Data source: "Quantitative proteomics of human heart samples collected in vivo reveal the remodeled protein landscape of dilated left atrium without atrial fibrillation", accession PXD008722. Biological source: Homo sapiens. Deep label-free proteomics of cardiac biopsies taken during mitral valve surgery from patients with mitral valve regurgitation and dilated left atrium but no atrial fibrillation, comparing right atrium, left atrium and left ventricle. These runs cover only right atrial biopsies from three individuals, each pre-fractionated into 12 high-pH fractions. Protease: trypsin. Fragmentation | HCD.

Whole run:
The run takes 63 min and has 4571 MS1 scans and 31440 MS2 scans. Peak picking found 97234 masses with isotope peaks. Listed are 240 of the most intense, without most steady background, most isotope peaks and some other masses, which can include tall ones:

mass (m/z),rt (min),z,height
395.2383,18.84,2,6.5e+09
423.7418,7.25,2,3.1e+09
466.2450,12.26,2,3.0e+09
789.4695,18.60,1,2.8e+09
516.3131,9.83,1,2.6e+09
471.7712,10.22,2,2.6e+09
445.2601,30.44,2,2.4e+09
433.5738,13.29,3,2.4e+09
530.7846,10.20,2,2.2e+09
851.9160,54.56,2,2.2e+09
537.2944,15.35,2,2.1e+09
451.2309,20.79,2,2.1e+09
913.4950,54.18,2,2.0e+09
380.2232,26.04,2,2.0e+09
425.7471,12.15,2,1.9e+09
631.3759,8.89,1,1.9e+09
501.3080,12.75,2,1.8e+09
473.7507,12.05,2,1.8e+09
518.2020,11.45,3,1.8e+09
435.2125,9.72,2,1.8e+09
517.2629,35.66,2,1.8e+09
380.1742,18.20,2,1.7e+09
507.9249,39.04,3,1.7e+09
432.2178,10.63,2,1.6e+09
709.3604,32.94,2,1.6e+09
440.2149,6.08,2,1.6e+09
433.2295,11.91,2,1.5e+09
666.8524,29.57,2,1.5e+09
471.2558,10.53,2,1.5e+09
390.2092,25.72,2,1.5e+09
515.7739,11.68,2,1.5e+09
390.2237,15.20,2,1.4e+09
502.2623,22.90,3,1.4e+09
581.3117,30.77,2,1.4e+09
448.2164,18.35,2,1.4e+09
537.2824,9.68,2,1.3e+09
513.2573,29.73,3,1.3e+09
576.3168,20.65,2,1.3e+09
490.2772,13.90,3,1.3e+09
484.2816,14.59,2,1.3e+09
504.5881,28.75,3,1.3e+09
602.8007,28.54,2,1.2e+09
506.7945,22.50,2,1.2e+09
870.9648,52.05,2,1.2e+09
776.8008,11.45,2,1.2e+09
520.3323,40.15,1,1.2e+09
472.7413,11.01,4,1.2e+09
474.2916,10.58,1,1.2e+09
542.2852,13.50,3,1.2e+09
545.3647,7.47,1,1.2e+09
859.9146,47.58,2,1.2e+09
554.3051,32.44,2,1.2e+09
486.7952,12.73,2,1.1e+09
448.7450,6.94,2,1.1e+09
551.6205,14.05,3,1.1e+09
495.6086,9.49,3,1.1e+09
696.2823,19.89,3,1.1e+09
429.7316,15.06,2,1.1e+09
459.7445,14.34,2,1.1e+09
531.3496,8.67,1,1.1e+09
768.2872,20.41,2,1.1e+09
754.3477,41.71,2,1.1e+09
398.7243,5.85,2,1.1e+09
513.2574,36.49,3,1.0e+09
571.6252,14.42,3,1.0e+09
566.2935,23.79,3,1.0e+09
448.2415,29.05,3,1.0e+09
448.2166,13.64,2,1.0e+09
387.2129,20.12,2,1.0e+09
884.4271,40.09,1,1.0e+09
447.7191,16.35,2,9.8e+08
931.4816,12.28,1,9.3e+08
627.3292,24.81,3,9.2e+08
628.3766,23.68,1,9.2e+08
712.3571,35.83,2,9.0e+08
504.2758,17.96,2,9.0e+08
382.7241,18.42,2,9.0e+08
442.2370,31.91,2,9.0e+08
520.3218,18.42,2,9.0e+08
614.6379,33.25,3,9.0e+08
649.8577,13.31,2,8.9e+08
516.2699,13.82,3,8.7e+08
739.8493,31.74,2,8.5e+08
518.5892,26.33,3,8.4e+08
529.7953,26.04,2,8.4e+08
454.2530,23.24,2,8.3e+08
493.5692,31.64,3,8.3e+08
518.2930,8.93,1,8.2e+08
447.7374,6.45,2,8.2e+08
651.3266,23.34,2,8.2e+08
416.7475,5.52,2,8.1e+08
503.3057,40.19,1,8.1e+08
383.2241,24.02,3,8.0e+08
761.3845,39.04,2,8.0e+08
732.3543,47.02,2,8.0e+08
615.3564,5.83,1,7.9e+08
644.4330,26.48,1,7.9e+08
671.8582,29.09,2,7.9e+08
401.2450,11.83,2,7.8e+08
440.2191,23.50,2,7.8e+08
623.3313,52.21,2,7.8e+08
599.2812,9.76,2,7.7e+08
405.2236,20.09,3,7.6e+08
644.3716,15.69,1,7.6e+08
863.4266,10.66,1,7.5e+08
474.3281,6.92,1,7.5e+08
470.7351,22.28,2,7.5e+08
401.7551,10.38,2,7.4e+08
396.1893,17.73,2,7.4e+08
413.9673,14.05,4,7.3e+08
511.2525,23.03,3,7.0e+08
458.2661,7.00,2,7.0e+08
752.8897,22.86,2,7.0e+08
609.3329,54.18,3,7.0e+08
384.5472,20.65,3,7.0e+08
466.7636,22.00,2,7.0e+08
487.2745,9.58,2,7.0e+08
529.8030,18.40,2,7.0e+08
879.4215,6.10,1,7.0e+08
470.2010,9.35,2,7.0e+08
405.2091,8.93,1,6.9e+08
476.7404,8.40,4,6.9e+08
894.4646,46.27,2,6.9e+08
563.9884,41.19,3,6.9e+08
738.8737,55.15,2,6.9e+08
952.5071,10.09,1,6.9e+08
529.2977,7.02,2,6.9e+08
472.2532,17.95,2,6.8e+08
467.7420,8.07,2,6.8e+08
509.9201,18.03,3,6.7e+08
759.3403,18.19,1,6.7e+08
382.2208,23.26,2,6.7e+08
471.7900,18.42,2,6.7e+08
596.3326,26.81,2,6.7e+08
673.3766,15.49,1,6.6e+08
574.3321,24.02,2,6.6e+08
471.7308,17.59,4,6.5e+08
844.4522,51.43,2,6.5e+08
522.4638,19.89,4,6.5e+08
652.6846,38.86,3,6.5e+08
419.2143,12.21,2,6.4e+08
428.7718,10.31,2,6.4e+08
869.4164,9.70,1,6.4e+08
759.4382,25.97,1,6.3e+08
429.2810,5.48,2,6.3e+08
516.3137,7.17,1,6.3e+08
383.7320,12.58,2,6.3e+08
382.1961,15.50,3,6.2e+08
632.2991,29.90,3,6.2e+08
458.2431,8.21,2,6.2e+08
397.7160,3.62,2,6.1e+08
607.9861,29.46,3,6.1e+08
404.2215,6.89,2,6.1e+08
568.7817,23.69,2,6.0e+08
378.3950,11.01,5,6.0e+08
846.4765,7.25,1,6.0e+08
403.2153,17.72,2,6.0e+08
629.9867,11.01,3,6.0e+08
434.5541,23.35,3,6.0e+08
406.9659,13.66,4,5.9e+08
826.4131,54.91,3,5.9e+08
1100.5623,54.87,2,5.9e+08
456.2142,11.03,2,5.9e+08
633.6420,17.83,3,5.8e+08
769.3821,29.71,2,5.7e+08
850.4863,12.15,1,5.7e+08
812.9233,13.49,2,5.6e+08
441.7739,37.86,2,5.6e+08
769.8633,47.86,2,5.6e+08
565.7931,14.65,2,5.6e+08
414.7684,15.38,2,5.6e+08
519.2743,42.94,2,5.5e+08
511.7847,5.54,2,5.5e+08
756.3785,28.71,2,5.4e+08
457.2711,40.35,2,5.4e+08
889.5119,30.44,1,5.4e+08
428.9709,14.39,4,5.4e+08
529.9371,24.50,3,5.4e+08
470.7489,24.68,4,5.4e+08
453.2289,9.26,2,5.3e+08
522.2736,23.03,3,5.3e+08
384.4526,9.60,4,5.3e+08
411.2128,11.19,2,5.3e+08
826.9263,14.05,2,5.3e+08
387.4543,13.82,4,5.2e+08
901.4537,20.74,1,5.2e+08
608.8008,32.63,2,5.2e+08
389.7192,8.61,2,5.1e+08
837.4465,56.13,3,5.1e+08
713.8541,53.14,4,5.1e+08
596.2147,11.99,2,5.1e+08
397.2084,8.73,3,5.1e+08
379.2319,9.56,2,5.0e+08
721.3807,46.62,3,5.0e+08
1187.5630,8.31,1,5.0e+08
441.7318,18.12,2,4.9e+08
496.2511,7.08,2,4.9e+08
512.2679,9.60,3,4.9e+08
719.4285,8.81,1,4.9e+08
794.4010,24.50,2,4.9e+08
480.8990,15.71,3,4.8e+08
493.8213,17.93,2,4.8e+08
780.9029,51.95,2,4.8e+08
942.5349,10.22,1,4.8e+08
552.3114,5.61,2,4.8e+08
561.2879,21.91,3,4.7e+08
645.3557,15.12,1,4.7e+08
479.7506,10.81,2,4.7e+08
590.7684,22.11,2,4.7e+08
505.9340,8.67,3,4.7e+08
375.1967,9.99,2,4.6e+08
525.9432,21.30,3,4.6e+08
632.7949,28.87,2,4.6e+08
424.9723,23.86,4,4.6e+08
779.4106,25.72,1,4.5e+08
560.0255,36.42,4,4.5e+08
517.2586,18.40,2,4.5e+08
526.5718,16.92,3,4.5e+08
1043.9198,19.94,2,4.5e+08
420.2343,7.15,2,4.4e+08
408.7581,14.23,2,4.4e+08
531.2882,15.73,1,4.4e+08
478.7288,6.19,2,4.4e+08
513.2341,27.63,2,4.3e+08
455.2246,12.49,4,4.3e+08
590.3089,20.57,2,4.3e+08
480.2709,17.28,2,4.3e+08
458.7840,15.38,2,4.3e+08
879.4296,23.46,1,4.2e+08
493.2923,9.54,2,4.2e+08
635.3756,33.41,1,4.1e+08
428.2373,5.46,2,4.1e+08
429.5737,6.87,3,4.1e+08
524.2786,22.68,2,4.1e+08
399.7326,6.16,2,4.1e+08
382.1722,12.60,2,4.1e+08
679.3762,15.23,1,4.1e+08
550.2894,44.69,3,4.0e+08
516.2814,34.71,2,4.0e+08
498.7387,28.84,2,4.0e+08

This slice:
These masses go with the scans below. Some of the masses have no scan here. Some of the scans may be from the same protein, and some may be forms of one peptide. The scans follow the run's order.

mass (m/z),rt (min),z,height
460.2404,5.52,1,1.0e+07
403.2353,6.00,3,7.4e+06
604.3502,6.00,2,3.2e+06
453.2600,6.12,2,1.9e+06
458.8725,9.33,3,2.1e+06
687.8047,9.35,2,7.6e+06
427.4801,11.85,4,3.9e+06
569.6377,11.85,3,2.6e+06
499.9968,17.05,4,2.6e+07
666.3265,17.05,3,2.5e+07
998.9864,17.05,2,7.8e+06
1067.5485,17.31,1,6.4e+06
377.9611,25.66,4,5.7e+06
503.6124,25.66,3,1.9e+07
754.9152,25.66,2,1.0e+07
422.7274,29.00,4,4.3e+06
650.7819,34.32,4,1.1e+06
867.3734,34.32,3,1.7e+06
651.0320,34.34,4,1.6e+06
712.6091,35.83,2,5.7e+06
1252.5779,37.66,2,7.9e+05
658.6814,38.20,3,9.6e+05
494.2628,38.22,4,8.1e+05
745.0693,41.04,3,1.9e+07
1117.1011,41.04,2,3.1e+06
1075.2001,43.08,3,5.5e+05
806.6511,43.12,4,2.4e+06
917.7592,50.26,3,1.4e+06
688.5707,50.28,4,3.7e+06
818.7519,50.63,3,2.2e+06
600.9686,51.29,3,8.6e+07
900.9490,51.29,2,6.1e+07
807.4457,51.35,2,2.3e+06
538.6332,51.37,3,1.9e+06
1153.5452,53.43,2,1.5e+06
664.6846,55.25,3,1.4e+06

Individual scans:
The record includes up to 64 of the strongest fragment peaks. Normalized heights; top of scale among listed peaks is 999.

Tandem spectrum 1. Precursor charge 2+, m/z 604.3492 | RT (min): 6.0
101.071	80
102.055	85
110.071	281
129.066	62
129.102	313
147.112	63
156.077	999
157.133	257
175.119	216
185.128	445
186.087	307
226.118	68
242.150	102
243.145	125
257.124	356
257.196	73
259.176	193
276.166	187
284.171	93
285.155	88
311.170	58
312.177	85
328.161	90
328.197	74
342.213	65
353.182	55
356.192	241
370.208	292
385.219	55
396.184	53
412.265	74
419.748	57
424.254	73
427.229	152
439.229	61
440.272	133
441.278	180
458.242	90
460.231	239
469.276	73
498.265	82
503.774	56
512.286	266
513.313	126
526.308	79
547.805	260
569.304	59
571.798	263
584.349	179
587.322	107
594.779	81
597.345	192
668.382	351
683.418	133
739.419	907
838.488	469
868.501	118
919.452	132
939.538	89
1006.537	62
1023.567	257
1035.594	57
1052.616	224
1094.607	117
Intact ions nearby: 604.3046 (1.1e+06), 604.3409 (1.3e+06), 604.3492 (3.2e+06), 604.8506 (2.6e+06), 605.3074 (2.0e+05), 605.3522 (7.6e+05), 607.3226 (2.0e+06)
Best match: IAGQVAAANKKH
ID confidence: 0.99
Source protein: Small ribosomal subunit protein eS19 (RPS19, P39019)
Peaks accounted for:
156.077  y1
284.171  y2
412.265  y3
526.308  y4
597.345  y5
668.382  y6
739.419  y7
838.488  y8
419.748  y8^2+
1023.567  y10
512.286  y10^2+
1094.607  y11
547.805  y11^2+
185.128  b2
242.150  b3
370.208  b4
469.276  b5
1052.616  b11
1006.537  y10-NH3
503.774  y10-NH3^2+
353.182  b4-NH3
1035.594  b11-NH3
157.133  a2
342.213  a4
441.278  a5
129.066  AG internal
186.087  GQ internal
243.145  NK internal
257.124  AGQ internal
257.196  KK internal
285.155  GQV internal
328.161  AAAN internal
356.192  AGQV internal
385.219  AANK internal
101.071  immonium Q
110.071  immonium H

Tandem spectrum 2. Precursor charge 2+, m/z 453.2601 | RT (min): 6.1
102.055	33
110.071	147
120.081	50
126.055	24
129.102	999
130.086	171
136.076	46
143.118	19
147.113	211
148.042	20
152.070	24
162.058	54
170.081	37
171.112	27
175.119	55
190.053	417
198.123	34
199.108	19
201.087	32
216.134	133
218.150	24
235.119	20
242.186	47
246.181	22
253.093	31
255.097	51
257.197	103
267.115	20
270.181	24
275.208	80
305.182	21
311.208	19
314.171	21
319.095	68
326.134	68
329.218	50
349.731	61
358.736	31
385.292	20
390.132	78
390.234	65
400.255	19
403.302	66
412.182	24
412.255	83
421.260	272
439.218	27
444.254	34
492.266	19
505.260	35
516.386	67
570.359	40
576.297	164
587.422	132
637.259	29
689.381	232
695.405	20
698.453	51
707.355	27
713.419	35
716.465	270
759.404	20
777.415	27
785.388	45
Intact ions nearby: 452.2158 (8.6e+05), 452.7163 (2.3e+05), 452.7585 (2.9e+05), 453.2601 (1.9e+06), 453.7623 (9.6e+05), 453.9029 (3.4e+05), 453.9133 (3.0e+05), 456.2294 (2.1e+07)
Best match: [Acetyl]-M[Oxidation]EAIKKK
ID confidence: 0.99
Source protein: Tropomyosin alpha-3 chain (TPM3, P06753) (or a close relative)
Peaks accounted for:
147.113  y1
275.208  y2
403.302  y3
516.386  y4
587.422  y5
716.465  y6
358.736  y6^2+
190.053  b1
319.095  b2
390.132  b3
759.404  b6
129.102  y1-H2O
130.086  y1-NH3
257.197  y2-H2O
385.292  y3-H2O
698.453  y6-H2O
349.731  y6-H2O^2+
255.097  b2-CH4SO
326.134  b3-CH4SO
439.218  b4-CH4SO
695.405  b6-CH4SO
162.058  a1
421.260  p-CH4SO^2+
444.254  p-H2O^2+
314.171  EAI internal
102.055  immonium E

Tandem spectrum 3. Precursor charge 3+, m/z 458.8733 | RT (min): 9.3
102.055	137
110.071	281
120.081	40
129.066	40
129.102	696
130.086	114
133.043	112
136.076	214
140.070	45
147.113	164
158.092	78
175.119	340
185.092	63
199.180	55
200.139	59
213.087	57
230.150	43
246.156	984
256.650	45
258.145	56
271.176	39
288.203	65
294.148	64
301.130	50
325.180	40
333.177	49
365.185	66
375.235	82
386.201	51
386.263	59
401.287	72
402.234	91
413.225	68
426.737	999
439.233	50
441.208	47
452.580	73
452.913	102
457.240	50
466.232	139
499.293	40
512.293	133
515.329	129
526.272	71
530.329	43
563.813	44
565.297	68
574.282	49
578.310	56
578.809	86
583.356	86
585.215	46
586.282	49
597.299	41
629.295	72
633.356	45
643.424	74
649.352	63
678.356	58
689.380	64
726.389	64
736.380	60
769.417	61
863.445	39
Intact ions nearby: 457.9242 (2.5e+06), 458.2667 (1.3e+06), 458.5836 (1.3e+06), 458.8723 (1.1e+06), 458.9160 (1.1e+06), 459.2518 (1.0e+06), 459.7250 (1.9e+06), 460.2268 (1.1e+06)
Best match: AKADAEC[Carbamidomethyl]YTAM[Oxidation]K
ID confidence: 0.99
Source protein: Erlin-2 (ERLIN2, O94905)
Peaks accounted for:
147.113  y1
294.148  y2
365.185  y3
466.232  y4
629.295  y5
200.139  b2
271.176  b3
386.201  b4
457.240  b5
586.282  b6
129.102  y1-H2O
130.086  y1-NH3
230.150  y2-CH4SO
402.234  y4-CH4SO
565.297  y5-CH4SO
185.092  b4-NH3^2+
439.233  b5-H2O
102.055  immonium E
133.043  immonium C(cam)
136.076  immonium Y

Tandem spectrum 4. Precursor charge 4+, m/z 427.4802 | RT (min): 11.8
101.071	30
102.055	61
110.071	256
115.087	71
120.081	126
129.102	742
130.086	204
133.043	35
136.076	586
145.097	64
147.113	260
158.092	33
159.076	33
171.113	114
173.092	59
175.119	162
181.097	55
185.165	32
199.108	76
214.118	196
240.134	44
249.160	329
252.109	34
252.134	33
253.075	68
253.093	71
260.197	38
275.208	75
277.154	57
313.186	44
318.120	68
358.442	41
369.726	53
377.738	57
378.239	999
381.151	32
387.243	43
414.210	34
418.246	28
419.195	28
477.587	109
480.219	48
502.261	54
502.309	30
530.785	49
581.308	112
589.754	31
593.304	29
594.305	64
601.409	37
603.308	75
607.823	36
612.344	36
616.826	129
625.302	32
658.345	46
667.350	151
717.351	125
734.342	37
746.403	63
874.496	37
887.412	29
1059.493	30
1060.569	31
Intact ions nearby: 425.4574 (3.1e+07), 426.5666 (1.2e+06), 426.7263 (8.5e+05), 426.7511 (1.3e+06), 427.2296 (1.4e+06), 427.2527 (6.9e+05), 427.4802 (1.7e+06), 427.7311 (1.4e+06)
Best match: IYPTATGEKEENVKK
ID confidence: 0.99
Source protein: Tyrosine-protein phosphatase non-receptor type 12 (PTPN12, Q05209)
Peaks accounted for:
147.113  y1
275.208  y2
746.403  y6
874.496  y7
1060.569  y9
530.785  y9^2+
581.308  y10^2+
616.826  y11^2+
667.350  y12^2+
477.587  y13^3+
358.442  y13^4+
277.154  b2
129.102  y1-H2O
130.086  y1-NH3
607.823  y11-H2O^2+
658.345  y12-H2O^2+
249.160  a2
102.055  immonium E
136.076  immonium Y

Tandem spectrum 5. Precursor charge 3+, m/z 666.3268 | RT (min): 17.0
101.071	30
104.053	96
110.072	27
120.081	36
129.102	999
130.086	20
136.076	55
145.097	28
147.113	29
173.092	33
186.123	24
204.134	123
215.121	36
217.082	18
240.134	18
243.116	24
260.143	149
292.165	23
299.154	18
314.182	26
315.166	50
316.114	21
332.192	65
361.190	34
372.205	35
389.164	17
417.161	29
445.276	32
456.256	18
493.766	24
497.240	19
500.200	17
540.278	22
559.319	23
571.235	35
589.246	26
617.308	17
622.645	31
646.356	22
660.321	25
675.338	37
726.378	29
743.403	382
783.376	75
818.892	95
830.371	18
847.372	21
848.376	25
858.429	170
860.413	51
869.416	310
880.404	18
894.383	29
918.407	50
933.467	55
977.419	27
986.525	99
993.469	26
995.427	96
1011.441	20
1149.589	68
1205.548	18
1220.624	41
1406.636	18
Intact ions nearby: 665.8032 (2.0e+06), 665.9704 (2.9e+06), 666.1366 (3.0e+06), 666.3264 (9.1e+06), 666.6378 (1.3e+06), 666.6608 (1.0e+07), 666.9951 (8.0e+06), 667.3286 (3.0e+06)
Best match: MKTATDEAYKDPSNLQGK
ID confidence: 0.99
Source protein: Spectrin alpha chain, non-erythrocytic 1 (SPTAN1, Q13813)
Peaks accounted for:
147.113  y1
204.134  y2
332.192  y3
445.276  y4
559.319  y5
646.356  y6
743.403  y7
372.205  y7^2+
858.429  y8
986.525  y9
493.766  y9^2+
1149.589  y10
1220.624  y11
675.338  y12^2+
783.376  y14^2+
818.892  y15^2+
869.416  y16^2+
933.467  y17^2+
622.645  y17^3+
260.143  b2
361.190  b3
848.376  b8
1011.441  b9
129.102  y1-H2O
130.086  y1-NH3
186.123  y2-H2O
314.182  y3-H2O
315.166  y3-NH3
726.378  y7-NH3
860.413  y16-H2O^2+
243.116  b2-NH3
830.371  b8-H2O
660.321  p-H2O^3+
145.097  TA-CO internal
173.092  TA internal
217.082  TD internal
292.165  YK internal
316.114  DEA internal
389.164  TATD internal
417.161  ATDE internal
540.278  PSNLQ internal
101.071  immonium Q
104.053  immonium M
136.076  immonium Y

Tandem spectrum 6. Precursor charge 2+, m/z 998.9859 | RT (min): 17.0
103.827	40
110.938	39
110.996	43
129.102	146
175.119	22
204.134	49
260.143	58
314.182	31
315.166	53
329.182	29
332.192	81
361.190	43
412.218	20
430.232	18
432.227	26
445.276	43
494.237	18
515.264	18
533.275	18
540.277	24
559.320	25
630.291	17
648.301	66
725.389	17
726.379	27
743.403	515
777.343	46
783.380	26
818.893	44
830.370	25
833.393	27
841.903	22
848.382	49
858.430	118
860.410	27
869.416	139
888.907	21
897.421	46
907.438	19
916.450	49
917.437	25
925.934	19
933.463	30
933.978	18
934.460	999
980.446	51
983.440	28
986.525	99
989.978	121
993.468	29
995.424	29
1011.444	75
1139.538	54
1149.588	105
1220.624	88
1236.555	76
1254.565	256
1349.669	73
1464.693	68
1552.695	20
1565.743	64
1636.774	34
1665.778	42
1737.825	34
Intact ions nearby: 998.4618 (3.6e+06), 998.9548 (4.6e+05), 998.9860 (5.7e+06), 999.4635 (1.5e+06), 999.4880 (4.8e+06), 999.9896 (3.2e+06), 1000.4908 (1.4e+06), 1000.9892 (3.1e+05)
The same neutral mass as scan 5, in a different charge state and at about the same time. The peaks in common include scan 5's y8, y9, y10, y11, y14^2+, y15^2+, y16^2+ and y17^2+.
Best match: MKTATDEAYKDPSNLQGK
ID confidence: 0.99
Source protein: Spectrin alpha chain, non-erythrocytic 1 (SPTAN1, Q13813)
Peaks accounted for:
204.134  y2
332.192  y3
445.276  y4
559.320  y5
743.403  y7
858.430  y8
986.525  y9
1149.588  y10
1220.624  y11
1349.669  y12
1464.693  y13
1565.743  y14
783.380  y14^2+
1636.774  y15
818.893  y15^2+
1737.825  y16
869.416  y16^2+
933.463  y17^2+
260.143  b2
361.190  b3
432.227  b4
533.275  b5
648.301  b6
777.343  b7
848.382  b8
1011.444  b9
1139.538  b10
1254.565  b11
1552.695  b14
1665.778  b15
833.393  b15^2+
897.421  b16^2+
925.934  b17^2+
129.102  y1-H2O
314.182  y3-H2O
315.166  y3-NH3
725.389  y7-H2O
726.379  y7-NH3
860.410  y16-H2O^2+
515.264  b5-H2O
630.291  b6-H2O
830.370  b8-H2O
1236.555  b11-H2O
888.907  b16-NH3^2+
989.978  p-H2O^2+
412.218  PSNL internal
540.277  PSNLQ internal

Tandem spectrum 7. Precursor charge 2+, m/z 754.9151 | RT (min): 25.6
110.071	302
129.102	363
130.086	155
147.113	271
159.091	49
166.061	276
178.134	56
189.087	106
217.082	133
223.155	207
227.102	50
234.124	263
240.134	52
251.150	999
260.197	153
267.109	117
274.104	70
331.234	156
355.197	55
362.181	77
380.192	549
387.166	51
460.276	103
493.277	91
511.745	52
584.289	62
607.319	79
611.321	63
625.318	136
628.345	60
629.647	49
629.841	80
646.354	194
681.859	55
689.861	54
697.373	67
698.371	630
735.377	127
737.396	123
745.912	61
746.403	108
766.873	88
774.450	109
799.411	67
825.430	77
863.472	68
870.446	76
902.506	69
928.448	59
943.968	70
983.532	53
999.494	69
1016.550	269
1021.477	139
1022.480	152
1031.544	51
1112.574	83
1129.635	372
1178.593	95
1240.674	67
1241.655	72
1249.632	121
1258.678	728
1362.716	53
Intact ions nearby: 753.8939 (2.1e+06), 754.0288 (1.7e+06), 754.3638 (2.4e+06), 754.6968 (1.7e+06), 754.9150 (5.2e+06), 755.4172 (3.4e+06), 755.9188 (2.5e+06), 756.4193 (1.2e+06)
Best match: LHELNQKWEALK
ID confidence: 0.99
Source protein: Spectrin alpha chain, non-erythrocytic 1 (SPTAN1, Q13813)
Peaks accounted for:
147.113  y1
260.197  y2
331.234  y3
460.276  y4
646.354  y5
774.450  y6
902.506  y7
1016.550  y8
1129.635  y9
1258.678  y10
629.841  y10^2+
698.371  y11^2+
251.150  b2
380.192  b3
493.277  b4
607.319  b5
735.377  b6
863.472  b7
1178.593  b9
1249.632  b10
625.318  b10^2+
1362.716  b11
681.859  b11^2+
129.102  y1-H2O
130.086  y1-NH3
628.345  y5-H2O
1240.674  y10-H2O
1241.655  y10-NH3
689.861  y11-NH3^2+
362.181  b3-H2O
1031.544  b8-H2O
223.155  a2
745.912  p-H2O^2+
746.403  p-NH3^2+
267.109  HE internal
387.166  WEA internal
110.071  immonium H
159.091  immonium W

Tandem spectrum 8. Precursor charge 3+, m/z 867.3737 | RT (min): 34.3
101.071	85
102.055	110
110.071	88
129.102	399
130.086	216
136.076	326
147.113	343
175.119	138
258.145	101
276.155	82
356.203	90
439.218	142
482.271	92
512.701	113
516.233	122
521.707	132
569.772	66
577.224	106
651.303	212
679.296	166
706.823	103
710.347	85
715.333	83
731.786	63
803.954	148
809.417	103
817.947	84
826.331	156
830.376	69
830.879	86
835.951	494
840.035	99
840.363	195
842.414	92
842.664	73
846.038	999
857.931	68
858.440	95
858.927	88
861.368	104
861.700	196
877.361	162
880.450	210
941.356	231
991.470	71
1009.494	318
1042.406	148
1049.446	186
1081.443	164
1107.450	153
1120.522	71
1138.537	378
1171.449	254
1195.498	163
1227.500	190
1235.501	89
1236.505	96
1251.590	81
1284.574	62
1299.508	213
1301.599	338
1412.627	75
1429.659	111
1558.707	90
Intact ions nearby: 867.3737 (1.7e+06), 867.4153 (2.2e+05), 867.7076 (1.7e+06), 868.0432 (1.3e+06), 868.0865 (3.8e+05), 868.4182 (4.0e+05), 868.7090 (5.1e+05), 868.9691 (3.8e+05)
Best match: RAQC[Carbamidomethyl]YM[Oxidation]DTEQYEEAVRDYEK
ID confidence: 0.99
Source protein: DnaJ homolog subfamily C member 7 (DNAJC7, Q99615)
Peaks accounted for:
147.113  y1
276.155  y2
439.218  y3
710.347  y5
809.417  y6
880.450  y7
1009.494  y8
1138.537  y9
569.772  y9^2+
1301.599  y10
651.303  y10^2+
1429.659  y11
715.333  y11^2+
1558.707  y12
830.376  y13^2+
356.203  b3
516.233  b4
679.296  b5
826.331  b6
941.356  b7
1042.406  b8
521.707  b8^2+
1171.449  b9
1299.508  b10
731.786  b11^2+
1081.443  b17^2+
1227.500  b19^2+
129.102  y1-H2O
130.086  y1-NH3
258.145  y2-H2O
1120.522  y9-H2O
1284.574  y10-NH3
1412.627  y11-NH3
706.823  y11-NH3^2+
877.361  b7-CH4SO
512.701  b8-H2O^2+
1107.450  b9-CH4SO
577.224  b9-H2O^2+
1235.501  b10-CH4SO
846.038  p-CH4SO^3+
861.368  p-H2O^3+
861.700  p-NH3^3+
101.071  immonium Q
102.055  immonium E
136.076  immonium Y
830.879  y13^2+ iso1
1236.505  b10-CH4SO iso1

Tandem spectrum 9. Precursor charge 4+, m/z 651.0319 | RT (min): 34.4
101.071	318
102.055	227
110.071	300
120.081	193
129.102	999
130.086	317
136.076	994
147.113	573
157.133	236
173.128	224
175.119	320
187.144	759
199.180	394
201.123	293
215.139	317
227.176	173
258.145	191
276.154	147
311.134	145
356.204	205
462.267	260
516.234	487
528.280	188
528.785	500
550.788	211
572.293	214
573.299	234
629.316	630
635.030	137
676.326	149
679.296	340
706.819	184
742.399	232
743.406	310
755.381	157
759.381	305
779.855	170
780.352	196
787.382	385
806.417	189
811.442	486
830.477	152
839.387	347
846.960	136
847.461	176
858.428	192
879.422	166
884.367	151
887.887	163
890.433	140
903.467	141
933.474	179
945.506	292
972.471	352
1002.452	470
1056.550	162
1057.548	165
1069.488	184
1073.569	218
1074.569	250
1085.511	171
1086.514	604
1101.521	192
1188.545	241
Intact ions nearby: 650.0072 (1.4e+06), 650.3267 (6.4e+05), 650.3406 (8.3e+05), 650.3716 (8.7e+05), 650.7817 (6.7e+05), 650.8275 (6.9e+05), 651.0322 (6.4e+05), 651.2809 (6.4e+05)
Best match: RAQC[Carbamidomethyl]YM[Oxidation]DTEQYEEAVRDYEK via the M+1 peak
ID confidence: 0.90
Source protein: DnaJ homolog subfamily C member 7 (DNAJC7, Q99615)
Peaks accounted for:
147.113  y1
276.154  y2
779.855  y12^2+
887.887  y14^2+
356.204  b3
516.234  b4
679.296  b5
129.102  y1-H2O
130.086  y1-NH3
258.145  y2-H2O
706.819  y11-NH3^2+
101.071  immonium Q
102.055  immonium E
136.076  immonium Y
780.352  y12^2+ iso1

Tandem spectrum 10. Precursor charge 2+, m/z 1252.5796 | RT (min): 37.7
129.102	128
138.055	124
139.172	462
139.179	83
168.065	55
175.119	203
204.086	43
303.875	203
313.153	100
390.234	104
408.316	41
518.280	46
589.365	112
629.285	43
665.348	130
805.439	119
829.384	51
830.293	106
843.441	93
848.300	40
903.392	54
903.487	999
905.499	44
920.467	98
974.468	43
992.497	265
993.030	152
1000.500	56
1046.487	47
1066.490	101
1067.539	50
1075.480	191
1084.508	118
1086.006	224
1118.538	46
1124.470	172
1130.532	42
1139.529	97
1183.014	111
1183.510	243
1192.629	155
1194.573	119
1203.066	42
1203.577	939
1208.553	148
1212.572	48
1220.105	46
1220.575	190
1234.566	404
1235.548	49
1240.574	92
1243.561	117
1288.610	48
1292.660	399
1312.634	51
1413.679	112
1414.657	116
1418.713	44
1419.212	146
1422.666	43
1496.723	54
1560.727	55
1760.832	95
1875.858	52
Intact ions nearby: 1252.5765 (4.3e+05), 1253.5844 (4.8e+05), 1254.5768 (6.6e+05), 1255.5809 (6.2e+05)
Best match: DLNSQADSLM[Oxidation]TSSAFDTSQVKDK
ID confidence: 0.90
Source protein: Spectrin alpha chain, non-erythrocytic 1 (SPTAN1, Q13813)
Peaks accounted for:
390.234  y3
805.439  y7
920.467  y8
1067.539  y9
1312.634  y12
1413.679  y13
1560.727  y14
1760.832  y16
1875.858  y17
629.285  b6
129.102  y1-H2O
1496.723  y14-CH4SO
1220.575  p-CH4SO^2+
1243.561  p-H2O^2+

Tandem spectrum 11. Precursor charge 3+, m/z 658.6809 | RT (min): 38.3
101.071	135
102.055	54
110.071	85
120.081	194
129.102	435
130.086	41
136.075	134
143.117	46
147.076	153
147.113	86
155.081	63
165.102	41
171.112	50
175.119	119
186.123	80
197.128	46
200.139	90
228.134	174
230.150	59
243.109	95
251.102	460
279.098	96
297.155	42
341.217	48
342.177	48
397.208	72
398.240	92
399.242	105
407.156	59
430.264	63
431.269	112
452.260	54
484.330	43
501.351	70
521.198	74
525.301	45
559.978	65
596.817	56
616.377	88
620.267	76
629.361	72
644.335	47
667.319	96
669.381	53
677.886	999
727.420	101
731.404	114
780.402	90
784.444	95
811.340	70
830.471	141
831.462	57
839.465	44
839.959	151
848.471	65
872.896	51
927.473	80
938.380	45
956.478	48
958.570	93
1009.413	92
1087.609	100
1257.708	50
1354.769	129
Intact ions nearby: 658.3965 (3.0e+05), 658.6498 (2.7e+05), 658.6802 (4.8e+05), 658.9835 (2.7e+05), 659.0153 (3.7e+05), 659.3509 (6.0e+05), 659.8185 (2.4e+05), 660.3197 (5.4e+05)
Best match: DYQNVPGIEKVDDVVKR
ID confidence: 0.99
Source protein: Small ribosomal subunit protein uS15m (MRPS15, P82914)
Peaks accounted for:
175.119  y1
501.351  y4
616.377  y5
731.404  y6
830.471  y7
958.570  y8
1087.609  y9
1257.708  y11
629.361  y11^2+
1354.769  y12
677.886  y12^2+
727.420  y13^2+
784.444  y14^2+
848.471  y15^2+
279.098  b2
407.156  b3
521.198  b4
620.267  b5
669.381  y12-NH3^2+
839.465  y15-H2O^2+
839.959  y15-NH3^2+
251.102  a2
143.117  GI-CO internal
155.081  PG internal
171.112  GI internal
197.128  VP internal
243.109  QN internal
342.177  QNV internal
397.208  PGIE internal
525.301  PGIEK internal
101.071  immonium Q
102.055  immonium E
136.075  immonium Y

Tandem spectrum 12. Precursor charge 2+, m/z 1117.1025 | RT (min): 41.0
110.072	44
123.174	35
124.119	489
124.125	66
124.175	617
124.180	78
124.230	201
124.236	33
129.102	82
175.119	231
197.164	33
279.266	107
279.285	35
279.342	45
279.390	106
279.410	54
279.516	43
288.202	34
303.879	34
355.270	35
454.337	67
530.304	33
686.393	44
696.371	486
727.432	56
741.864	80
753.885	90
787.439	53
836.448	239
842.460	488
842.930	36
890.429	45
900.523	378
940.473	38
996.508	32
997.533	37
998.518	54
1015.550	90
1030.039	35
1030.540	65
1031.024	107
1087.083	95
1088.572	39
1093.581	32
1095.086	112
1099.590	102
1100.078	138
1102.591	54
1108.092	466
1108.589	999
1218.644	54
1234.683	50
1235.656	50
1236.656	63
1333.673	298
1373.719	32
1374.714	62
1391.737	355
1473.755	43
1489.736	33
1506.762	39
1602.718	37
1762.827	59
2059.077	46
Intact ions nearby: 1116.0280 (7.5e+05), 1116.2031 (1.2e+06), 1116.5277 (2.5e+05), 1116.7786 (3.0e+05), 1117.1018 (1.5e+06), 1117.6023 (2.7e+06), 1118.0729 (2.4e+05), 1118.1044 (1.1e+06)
Best match: KLLVGSEDYGRDLTGVQNLR
ID confidence: 0.99
Source protein: Spectrin alpha chain, non-erythrocytic 1 (SPTAN1, Q13813)
Peaks accounted for:
175.119  y1
288.202  y2
530.304  y4
686.393  y6
787.439  y7
900.523  y8
1015.550  y9
1391.737  y12
696.371  y12^2+
1506.762  y13
753.885  y13^2+
890.429  y16^2+
996.508  y18^2+
355.270  b3
454.337  b4
727.432  b7
842.460  b8
1218.644  b11
1333.673  b12
2059.077  b19
1030.039  b19^2+
997.533  y9-H2O
998.518  y9-NH3
1373.719  y12-H2O
1374.714  y12-NH3
1489.736  y13-NH3
1762.827  y16-NH3
1108.092  p-H2O^2+
1108.589  p-NH3^2+
1030.540  b19^2+ iso1

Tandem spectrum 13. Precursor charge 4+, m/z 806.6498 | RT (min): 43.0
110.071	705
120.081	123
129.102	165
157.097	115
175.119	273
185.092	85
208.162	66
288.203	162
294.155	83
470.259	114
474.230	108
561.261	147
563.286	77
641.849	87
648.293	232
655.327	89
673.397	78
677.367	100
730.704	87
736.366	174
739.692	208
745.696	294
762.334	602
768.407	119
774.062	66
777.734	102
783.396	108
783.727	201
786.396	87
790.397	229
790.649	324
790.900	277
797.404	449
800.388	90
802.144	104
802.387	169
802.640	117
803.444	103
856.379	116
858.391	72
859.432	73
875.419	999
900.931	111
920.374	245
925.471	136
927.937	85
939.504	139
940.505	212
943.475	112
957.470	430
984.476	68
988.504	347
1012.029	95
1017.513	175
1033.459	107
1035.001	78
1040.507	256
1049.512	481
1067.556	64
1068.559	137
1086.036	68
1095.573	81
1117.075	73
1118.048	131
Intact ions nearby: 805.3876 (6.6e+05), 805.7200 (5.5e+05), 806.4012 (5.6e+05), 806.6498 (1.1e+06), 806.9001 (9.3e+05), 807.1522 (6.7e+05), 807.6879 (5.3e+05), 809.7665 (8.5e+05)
Best match: AREEAM[Oxidation]TDLPAGDRLTGIPSHILNSSPSDR via the M+1 peak
ID confidence: 0.90
Source protein: Death domain-containing protein CRADD (CRADD, P78560)
Peaks accounted for:
175.119  y1
474.230  y4
561.261  y5
648.293  y6
762.334  y7
875.419  y8
988.504  y9
563.286  y10^2+
655.327  y12^2+
790.900  y15^2+
1095.573  y21^2+
768.407  y22^3+
920.374  b8
1033.459  b9
900.931  b17^2+
957.470  b18^2+
1049.512  b20^2+
1118.048  b21^2+
745.696  b21^3+
783.396  b22^3+
858.391  y8-NH3
856.379  b8-CH4SO
1040.507  b20-H2O^2+
790.397  p-CH4SO^4+
802.144  p-NH3^4+
157.097  PS-CO internal
185.092  PS internal
110.071  immonium H
783.727  b22^3+ iso1
790.649  p-CH4SO^4+ iso1

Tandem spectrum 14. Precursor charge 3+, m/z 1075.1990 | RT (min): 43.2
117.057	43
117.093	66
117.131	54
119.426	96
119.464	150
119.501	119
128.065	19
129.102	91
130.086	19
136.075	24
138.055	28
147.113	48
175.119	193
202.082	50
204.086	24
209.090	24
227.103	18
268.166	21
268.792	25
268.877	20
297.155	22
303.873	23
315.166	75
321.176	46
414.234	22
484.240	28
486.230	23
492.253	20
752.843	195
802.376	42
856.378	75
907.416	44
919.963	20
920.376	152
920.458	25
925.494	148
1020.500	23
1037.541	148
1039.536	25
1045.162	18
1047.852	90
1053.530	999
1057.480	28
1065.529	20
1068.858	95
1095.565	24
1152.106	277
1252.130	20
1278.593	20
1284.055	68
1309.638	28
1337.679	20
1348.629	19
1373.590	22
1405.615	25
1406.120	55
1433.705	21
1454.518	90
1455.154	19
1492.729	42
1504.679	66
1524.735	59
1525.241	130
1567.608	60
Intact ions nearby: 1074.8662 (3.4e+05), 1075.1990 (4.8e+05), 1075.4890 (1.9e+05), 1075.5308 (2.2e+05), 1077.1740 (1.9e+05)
Best match: AREEAM[Oxidation]TDLPAGDRLTGIPSHILNSSPSDR via the M+1 peak
ID confidence: 0.60
Source protein: Death domain-containing protein CRADD (CRADD, P78560), if the peptide is right
Peaks accounted for:
175.119  y1
1309.638  y12
925.494  y17^2+
1095.565  y21^2+
1152.106  y22^2+
1433.705  y27^2+
486.230  b4
920.376  b8
1373.590  b13
1524.735  b29^2+
856.378  b8-CH4SO
1053.530  p-CH4SO^3+
1068.858  p-H2O^3+
268.166  GIP internal
297.155  LNS-H2O internal
315.166  LNS internal
1525.241  b29^2+ iso1

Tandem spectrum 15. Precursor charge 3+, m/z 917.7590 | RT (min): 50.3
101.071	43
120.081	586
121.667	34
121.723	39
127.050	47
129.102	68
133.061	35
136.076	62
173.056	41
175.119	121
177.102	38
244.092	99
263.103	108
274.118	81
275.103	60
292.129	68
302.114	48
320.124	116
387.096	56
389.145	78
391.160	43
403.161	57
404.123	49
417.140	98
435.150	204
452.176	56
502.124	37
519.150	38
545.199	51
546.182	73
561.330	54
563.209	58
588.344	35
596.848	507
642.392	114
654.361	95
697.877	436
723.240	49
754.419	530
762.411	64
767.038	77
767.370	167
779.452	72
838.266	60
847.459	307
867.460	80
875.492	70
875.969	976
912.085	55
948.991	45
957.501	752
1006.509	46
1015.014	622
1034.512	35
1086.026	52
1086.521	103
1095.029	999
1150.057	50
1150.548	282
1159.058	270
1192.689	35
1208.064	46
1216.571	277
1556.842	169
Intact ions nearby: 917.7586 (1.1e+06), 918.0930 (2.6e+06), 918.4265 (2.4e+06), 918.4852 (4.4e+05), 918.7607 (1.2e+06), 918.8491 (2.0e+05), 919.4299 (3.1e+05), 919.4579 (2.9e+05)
Best match: N[Deamidated]GFDQC[Carbamidomethyl]DYGWLSDASVRHPVTVAR
ID confidence: 0.99
Source protein: Versican core protein (VCAN, P13611)
Peaks accounted for:
175.119  y1
642.392  y6
779.452  y7
561.330  y10^2+
1192.689  y11
596.848  y11^2+
654.361  y12^2+
697.877  y13^2+
754.419  y14^2+
847.459  y15^2+
875.969  y16^2+
957.501  y17^2+
1015.014  y18^2+
1095.029  y19^2+
1159.058  y20^2+
1216.571  y21^2+
173.056  b2
320.124  b3
435.150  b4
563.209  b5
723.240  b6
838.266  b7
867.460  y16-NH3^2+
948.991  y17-NH3^2+
1006.509  y18-NH3^2+
1086.026  y19-H2O^2+
1086.521  y19-NH3^2+
1150.057  y20-H2O^2+
1150.548  y20-NH3^2+
1208.064  y21-NH3^2+
302.114  b3-H2O
417.140  b4-H2O
545.199  b5-H2O
546.182  b5-NH3
292.129  a3
912.085  p-NH3^3+
244.092  DQ internal
263.103  FD internal
391.160  FDQ internal
404.123  DQC[Carbamidomethyl] internal
519.150  DQC[Carbamidomethyl]D internal
101.071  immonium Q
120.081  immonium F
136.076  immonium Y

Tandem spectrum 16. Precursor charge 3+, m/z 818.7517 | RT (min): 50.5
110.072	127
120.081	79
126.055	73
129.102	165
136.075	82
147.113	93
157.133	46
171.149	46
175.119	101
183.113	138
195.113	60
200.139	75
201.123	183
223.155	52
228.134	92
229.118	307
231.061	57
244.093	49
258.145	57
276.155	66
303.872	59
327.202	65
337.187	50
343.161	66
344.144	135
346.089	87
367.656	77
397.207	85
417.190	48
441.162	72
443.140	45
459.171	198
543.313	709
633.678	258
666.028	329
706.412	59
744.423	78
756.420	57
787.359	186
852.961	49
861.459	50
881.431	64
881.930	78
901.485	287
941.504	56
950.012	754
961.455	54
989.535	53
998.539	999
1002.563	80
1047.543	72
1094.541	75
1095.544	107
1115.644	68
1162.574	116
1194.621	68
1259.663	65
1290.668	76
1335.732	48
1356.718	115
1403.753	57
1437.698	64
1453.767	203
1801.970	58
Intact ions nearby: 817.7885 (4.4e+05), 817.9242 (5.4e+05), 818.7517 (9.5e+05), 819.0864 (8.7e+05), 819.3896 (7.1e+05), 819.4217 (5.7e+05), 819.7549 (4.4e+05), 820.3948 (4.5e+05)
Best match: LDDDPPPSTLLKDYQNVPGIEK
ID confidence: 0.99
Source protein: Small ribosomal subunit protein uS15m (MRPS15, P82914)
Peaks accounted for:
147.113  y1
276.155  y2
543.313  y5
756.420  y7
1047.543  y9
1162.574  y10
1290.668  y11
1403.753  y12
852.961  y15^2+
1801.970  y16
901.485  y16^2+
950.012  y17^2+
998.539  y18^2+
229.118  b2
344.144  b3
459.171  b4
129.102  y1-H2O
258.145  y2-H2O
941.504  y17-NH3^2+
989.535  y18-H2O^2+
441.162  b4-H2O
201.123  a2
195.113  PP internal
231.061  DD internal
346.089  DDD internal
397.207  PGIE internal
443.140  DDDP internal
136.075  immonium Y

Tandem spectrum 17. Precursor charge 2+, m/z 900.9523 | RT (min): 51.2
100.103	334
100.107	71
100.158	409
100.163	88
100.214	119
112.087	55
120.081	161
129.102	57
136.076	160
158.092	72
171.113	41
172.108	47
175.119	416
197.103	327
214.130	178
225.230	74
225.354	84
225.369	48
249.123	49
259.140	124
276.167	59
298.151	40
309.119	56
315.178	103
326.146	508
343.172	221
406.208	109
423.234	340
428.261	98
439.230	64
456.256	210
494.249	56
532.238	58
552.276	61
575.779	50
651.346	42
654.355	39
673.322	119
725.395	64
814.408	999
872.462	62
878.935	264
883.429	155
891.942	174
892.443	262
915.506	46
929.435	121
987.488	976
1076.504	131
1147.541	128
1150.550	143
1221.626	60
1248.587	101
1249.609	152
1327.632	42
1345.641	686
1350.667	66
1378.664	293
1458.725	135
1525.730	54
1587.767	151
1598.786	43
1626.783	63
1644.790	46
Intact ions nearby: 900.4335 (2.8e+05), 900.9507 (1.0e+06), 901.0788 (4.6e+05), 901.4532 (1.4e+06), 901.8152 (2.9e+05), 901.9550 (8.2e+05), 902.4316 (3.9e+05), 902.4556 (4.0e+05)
Best match: GRELPTAFDYVEFTR
ID confidence: 0.99
Source protein: Spectrin alpha chain, non-erythrocytic 1 (SPTAN1, Q13813)
Peaks accounted for:
175.119  y1
276.167  y2
423.234  y3
552.276  y4
651.346  y5
814.408  y6
929.435  y7
1076.504  y8
1147.541  y9
1248.587  y10
1345.641  y11
673.322  y11^2+
1458.725  y12
1587.767  y13
214.130  b2
343.172  b3
456.256  b4
654.355  b6
725.395  b7
872.462  b8
987.488  b9
494.249  b9^2+
1150.550  b10
575.779  b10^2+
1249.609  b11
1378.664  b12
1525.730  b13
1626.783  b14
158.092  y1-NH3
259.140  y2-NH3
406.208  y3-NH3
1327.632  y11-H2O
197.103  b2-NH3
326.146  b3-NH3
439.230  b4-NH3
315.178  a3
428.261  a4
1221.626  a11
1350.667  a12
1598.786  a14
891.942  p-H2O^2+
892.443  p-NH3^2+
249.123  FT internal
532.238  PTAFD internal
112.087  immonium R-NH3
120.081  immonium F
136.076  immonium Y

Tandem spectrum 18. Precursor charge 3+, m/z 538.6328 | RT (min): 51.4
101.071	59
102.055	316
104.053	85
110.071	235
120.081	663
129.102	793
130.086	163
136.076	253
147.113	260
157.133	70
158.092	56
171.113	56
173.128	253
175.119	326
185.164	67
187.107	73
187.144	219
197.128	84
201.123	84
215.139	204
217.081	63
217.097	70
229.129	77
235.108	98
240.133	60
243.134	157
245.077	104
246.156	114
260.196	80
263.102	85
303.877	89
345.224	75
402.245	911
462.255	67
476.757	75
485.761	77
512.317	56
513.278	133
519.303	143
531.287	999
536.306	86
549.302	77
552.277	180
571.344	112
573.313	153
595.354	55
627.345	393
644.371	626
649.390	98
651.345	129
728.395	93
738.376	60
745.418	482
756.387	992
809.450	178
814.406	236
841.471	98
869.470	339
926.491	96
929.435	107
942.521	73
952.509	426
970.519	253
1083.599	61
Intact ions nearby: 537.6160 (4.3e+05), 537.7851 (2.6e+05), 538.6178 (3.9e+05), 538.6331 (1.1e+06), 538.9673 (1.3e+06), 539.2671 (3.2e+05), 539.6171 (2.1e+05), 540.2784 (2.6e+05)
Best match: ERLLDELTLEGVAR
ID confidence: 0.99
Source protein: NAD-dependent protein deacetylase sirtuin-2 (SIRT2, Q8IXJ6)
Peaks accounted for:
175.119  y1
246.156  y2
345.224  y3
402.245  y4
531.287  y5
644.371  y6
745.418  y7
512.317  b4
627.345  b5
756.387  b6
869.470  b7
970.519  b8
485.761  b8^2+
1083.599  b9
158.092  y1-NH3
229.129  y2-NH3
513.278  y5-H2O
728.395  y7-NH3
841.471  y8-NH3
738.376  b6-H2O
952.509  b8-H2O
476.757  b8-H2O^2+
102.055  a1
942.521  a8
171.113  VA internal
187.144  LT-CO internal
197.128  LT-H2O internal
215.139  LT internal
217.081  DE-CO internal
243.134  EL internal
245.077  DE internal

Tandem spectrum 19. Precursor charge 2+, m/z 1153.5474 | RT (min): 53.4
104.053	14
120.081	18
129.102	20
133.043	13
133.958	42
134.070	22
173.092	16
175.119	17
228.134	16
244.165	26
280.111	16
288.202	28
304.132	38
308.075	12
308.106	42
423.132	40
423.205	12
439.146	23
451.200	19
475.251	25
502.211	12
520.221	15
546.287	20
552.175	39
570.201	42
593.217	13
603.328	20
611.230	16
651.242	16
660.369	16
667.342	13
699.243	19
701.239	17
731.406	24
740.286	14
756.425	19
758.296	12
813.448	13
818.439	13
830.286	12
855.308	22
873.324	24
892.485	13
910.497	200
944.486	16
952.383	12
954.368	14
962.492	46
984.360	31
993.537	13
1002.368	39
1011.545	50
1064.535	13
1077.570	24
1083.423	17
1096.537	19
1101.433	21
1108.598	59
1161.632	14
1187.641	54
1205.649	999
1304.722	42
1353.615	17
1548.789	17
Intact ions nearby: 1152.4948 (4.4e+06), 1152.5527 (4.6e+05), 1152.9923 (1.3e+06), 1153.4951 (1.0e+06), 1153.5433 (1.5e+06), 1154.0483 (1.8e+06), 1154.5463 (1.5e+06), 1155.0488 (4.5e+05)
Best match: TAMFC[Carbamidomethyl]FDEVPPTPGPIASGSPK
ID confidence: 0.99
Source protein: Synaptopodin 2-like protein (SYNPO2L, Q9H987)
Peaks accounted for:
244.165  y2
475.251  y5
546.287  y6
756.425  y8
813.448  y9
910.497  y10
1011.545  y11
1108.598  y12
1205.649  y13
603.328  y13^2+
1304.722  y14
1548.789  y16
173.092  b2
304.132  b3
451.200  b4
611.230  b5
758.296  b6
873.324  b7
1002.368  b8
1101.433  b9
129.102  y1-H2O
892.485  y10-H2O
993.537  y11-H2O
1187.641  y13-H2O
593.217  b5-H2O
740.286  b6-H2O
855.308  b7-H2O
984.360  b8-H2O
1083.423  b9-H2O
423.205  a4
280.111  FC[Carbamidomethyl]-CO internal
308.106  FC[Carbamidomethyl] internal
423.132  C[Carbamidomethyl]FD internal
439.146  MFC[Carbamidomethyl] internal
552.175  C[Carbamidomethyl]FDE internal
570.201  FC[Carbamidomethyl]FD internal
104.053  immonium M
120.081  immonium F
133.043  immonium C(cam)

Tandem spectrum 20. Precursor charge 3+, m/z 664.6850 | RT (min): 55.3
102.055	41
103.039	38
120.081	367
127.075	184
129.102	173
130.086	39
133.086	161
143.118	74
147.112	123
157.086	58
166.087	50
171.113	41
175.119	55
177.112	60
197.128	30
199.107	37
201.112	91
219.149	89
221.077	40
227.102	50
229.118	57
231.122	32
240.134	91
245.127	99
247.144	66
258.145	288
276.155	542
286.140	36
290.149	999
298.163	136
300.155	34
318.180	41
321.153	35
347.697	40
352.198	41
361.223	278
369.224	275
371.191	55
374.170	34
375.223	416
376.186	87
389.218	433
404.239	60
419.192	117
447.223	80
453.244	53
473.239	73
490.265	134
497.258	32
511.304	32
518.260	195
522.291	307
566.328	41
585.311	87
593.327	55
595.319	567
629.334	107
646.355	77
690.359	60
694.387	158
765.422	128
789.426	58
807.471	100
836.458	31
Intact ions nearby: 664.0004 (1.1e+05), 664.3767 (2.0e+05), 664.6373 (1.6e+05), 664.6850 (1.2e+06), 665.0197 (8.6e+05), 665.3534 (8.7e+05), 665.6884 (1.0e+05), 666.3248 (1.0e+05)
Best match: GLLDGLVN[Deamidated]GAASSAGIPEPPR
ID confidence: 0.55
Source protein: Synaptopodin 2-like protein (SYNPO2L, Q9H987), if the peptide is right
Peaks accounted for:
175.119  y1
369.224  y3
595.319  y5
298.163  y5^2+
765.422  y7
836.458  y8
171.113  b2
352.198  y3-NH3
453.244  y9-H2O^2+
497.258  y10-NH3^2+
143.118  a2
102.055  immonium E

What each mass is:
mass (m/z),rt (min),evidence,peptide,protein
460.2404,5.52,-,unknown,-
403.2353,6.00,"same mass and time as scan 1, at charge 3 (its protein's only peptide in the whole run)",IAGQVAAANKKH,RPS19 (rests on one peptide)
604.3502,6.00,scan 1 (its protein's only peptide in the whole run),IAGQVAAANKKH,RPS19 (rests on one peptide)
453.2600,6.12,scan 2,[Acetyl]-M[Oxidation]EAIKKK,TPM3 (or a close relative)
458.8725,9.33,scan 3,AKADAEC[Carbamidomethyl]YTAM[Oxidation]K,ERLIN2
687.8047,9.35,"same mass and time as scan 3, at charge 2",AKADAEC[Carbamidomethyl]YTAM[Oxidation]K,ERLIN2
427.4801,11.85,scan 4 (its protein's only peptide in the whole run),IYPTATGEKEENVKK,PTPN12 (rests on one peptide)
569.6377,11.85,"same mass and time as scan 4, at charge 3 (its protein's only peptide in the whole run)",IYPTATGEKEENVKK,PTPN12 (rests on one peptide)
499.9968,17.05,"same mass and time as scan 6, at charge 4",MKTATDEAYKDPSNLQGK,SPTAN1
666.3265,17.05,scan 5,MKTATDEAYKDPSNLQGK,SPTAN1
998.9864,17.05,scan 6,MKTATDEAYKDPSNLQGK,SPTAN1
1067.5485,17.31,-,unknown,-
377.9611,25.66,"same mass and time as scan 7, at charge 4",LHELNQKWEALK,SPTAN1
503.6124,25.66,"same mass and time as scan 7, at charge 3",LHELNQKWEALK,SPTAN1
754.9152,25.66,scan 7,LHELNQKWEALK,SPTAN1
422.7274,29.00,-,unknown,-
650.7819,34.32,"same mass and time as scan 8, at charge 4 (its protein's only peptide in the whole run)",RAQC[Carbamidomethyl]YM[Oxidation]DTEQYEEAVRDYEK,DNAJC7 (rests on one peptide)
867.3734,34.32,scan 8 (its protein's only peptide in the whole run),RAQC[Carbamidomethyl]YM[Oxidation]DTEQYEEAVRDYEK,DNAJC7 (rests on one peptide)
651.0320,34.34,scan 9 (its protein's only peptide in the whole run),RAQC[Carbamidomethyl]YM[Oxidation]DTEQYEEAVRDYEK via the M+1 peak,DNAJC7 (rests on one peptide)
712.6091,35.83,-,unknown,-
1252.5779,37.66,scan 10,DLNSQADSLM[Oxidation]TSSAFDTSQVKDK,SPTAN1
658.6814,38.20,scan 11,DYQNVPGIEKVDDVVKR,MRPS15
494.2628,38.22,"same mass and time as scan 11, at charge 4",DYQNVPGIEKVDDVVKR,MRPS15
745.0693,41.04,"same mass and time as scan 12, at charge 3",KLLVGSEDYGRDLTGVQNLR,SPTAN1
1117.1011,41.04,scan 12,KLLVGSEDYGRDLTGVQNLR,SPTAN1
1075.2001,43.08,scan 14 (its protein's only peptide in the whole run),AREEAM[Oxidation]TDLPAGDRLTGIPSHILNSSPSDR via the M+1 peak (uncertain),"CRADD, if the peptide is right (rests on one peptide)"
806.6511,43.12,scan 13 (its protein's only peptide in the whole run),AREEAM[Oxidation]TDLPAGDRLTGIPSHILNSSPSDR via the M+1 peak,CRADD (rests on one peptide)
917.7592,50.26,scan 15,N[Deamidated]GFDQC[Carbamidomethyl]DYGWLSDASVRHPVTVAR,VCAN
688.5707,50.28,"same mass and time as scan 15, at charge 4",N[Deamidated]GFDQC[Carbamidomethyl]DYGWLSDASVRHPVTVAR,VCAN
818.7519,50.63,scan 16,LDDDPPPSTLLKDYQNVPGIEK,MRPS15
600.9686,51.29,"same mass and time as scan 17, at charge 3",GRELPTAFDYVEFTR,SPTAN1
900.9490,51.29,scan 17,GRELPTAFDYVEFTR,SPTAN1
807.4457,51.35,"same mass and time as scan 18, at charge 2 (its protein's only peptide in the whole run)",ERLLDELTLEGVAR,SIRT2 (rests on one peptide)
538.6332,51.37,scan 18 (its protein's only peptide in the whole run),ERLLDELTLEGVAR,SIRT2 (rests on one peptide)
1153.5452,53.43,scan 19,TAMFC[Carbamidomethyl]FDEVPPTPGPIASGSPK,SYNPO2L
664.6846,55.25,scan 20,GLLDGLVN[Deamidated]GAASSAGIPEPPR (uncertain),"SYNPO2L, if the peptide is right"

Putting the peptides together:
- Scans 5, 6, 7, 10, 12 and 17: 5 peptides of Spectrin alpha chain, non-erythrocytic 1 (SPTAN1, Q13813). These scans cover residues 593-610, 865-876, 1716-1738, 1784-1803 and 2453-2467 of its 2472 residues.
- Scans 11 and 16: 2 peptides of Small ribosomal subunit protein uS15m (MRPS15, P82914). These scans cover residues 63-91 of its 257 residues.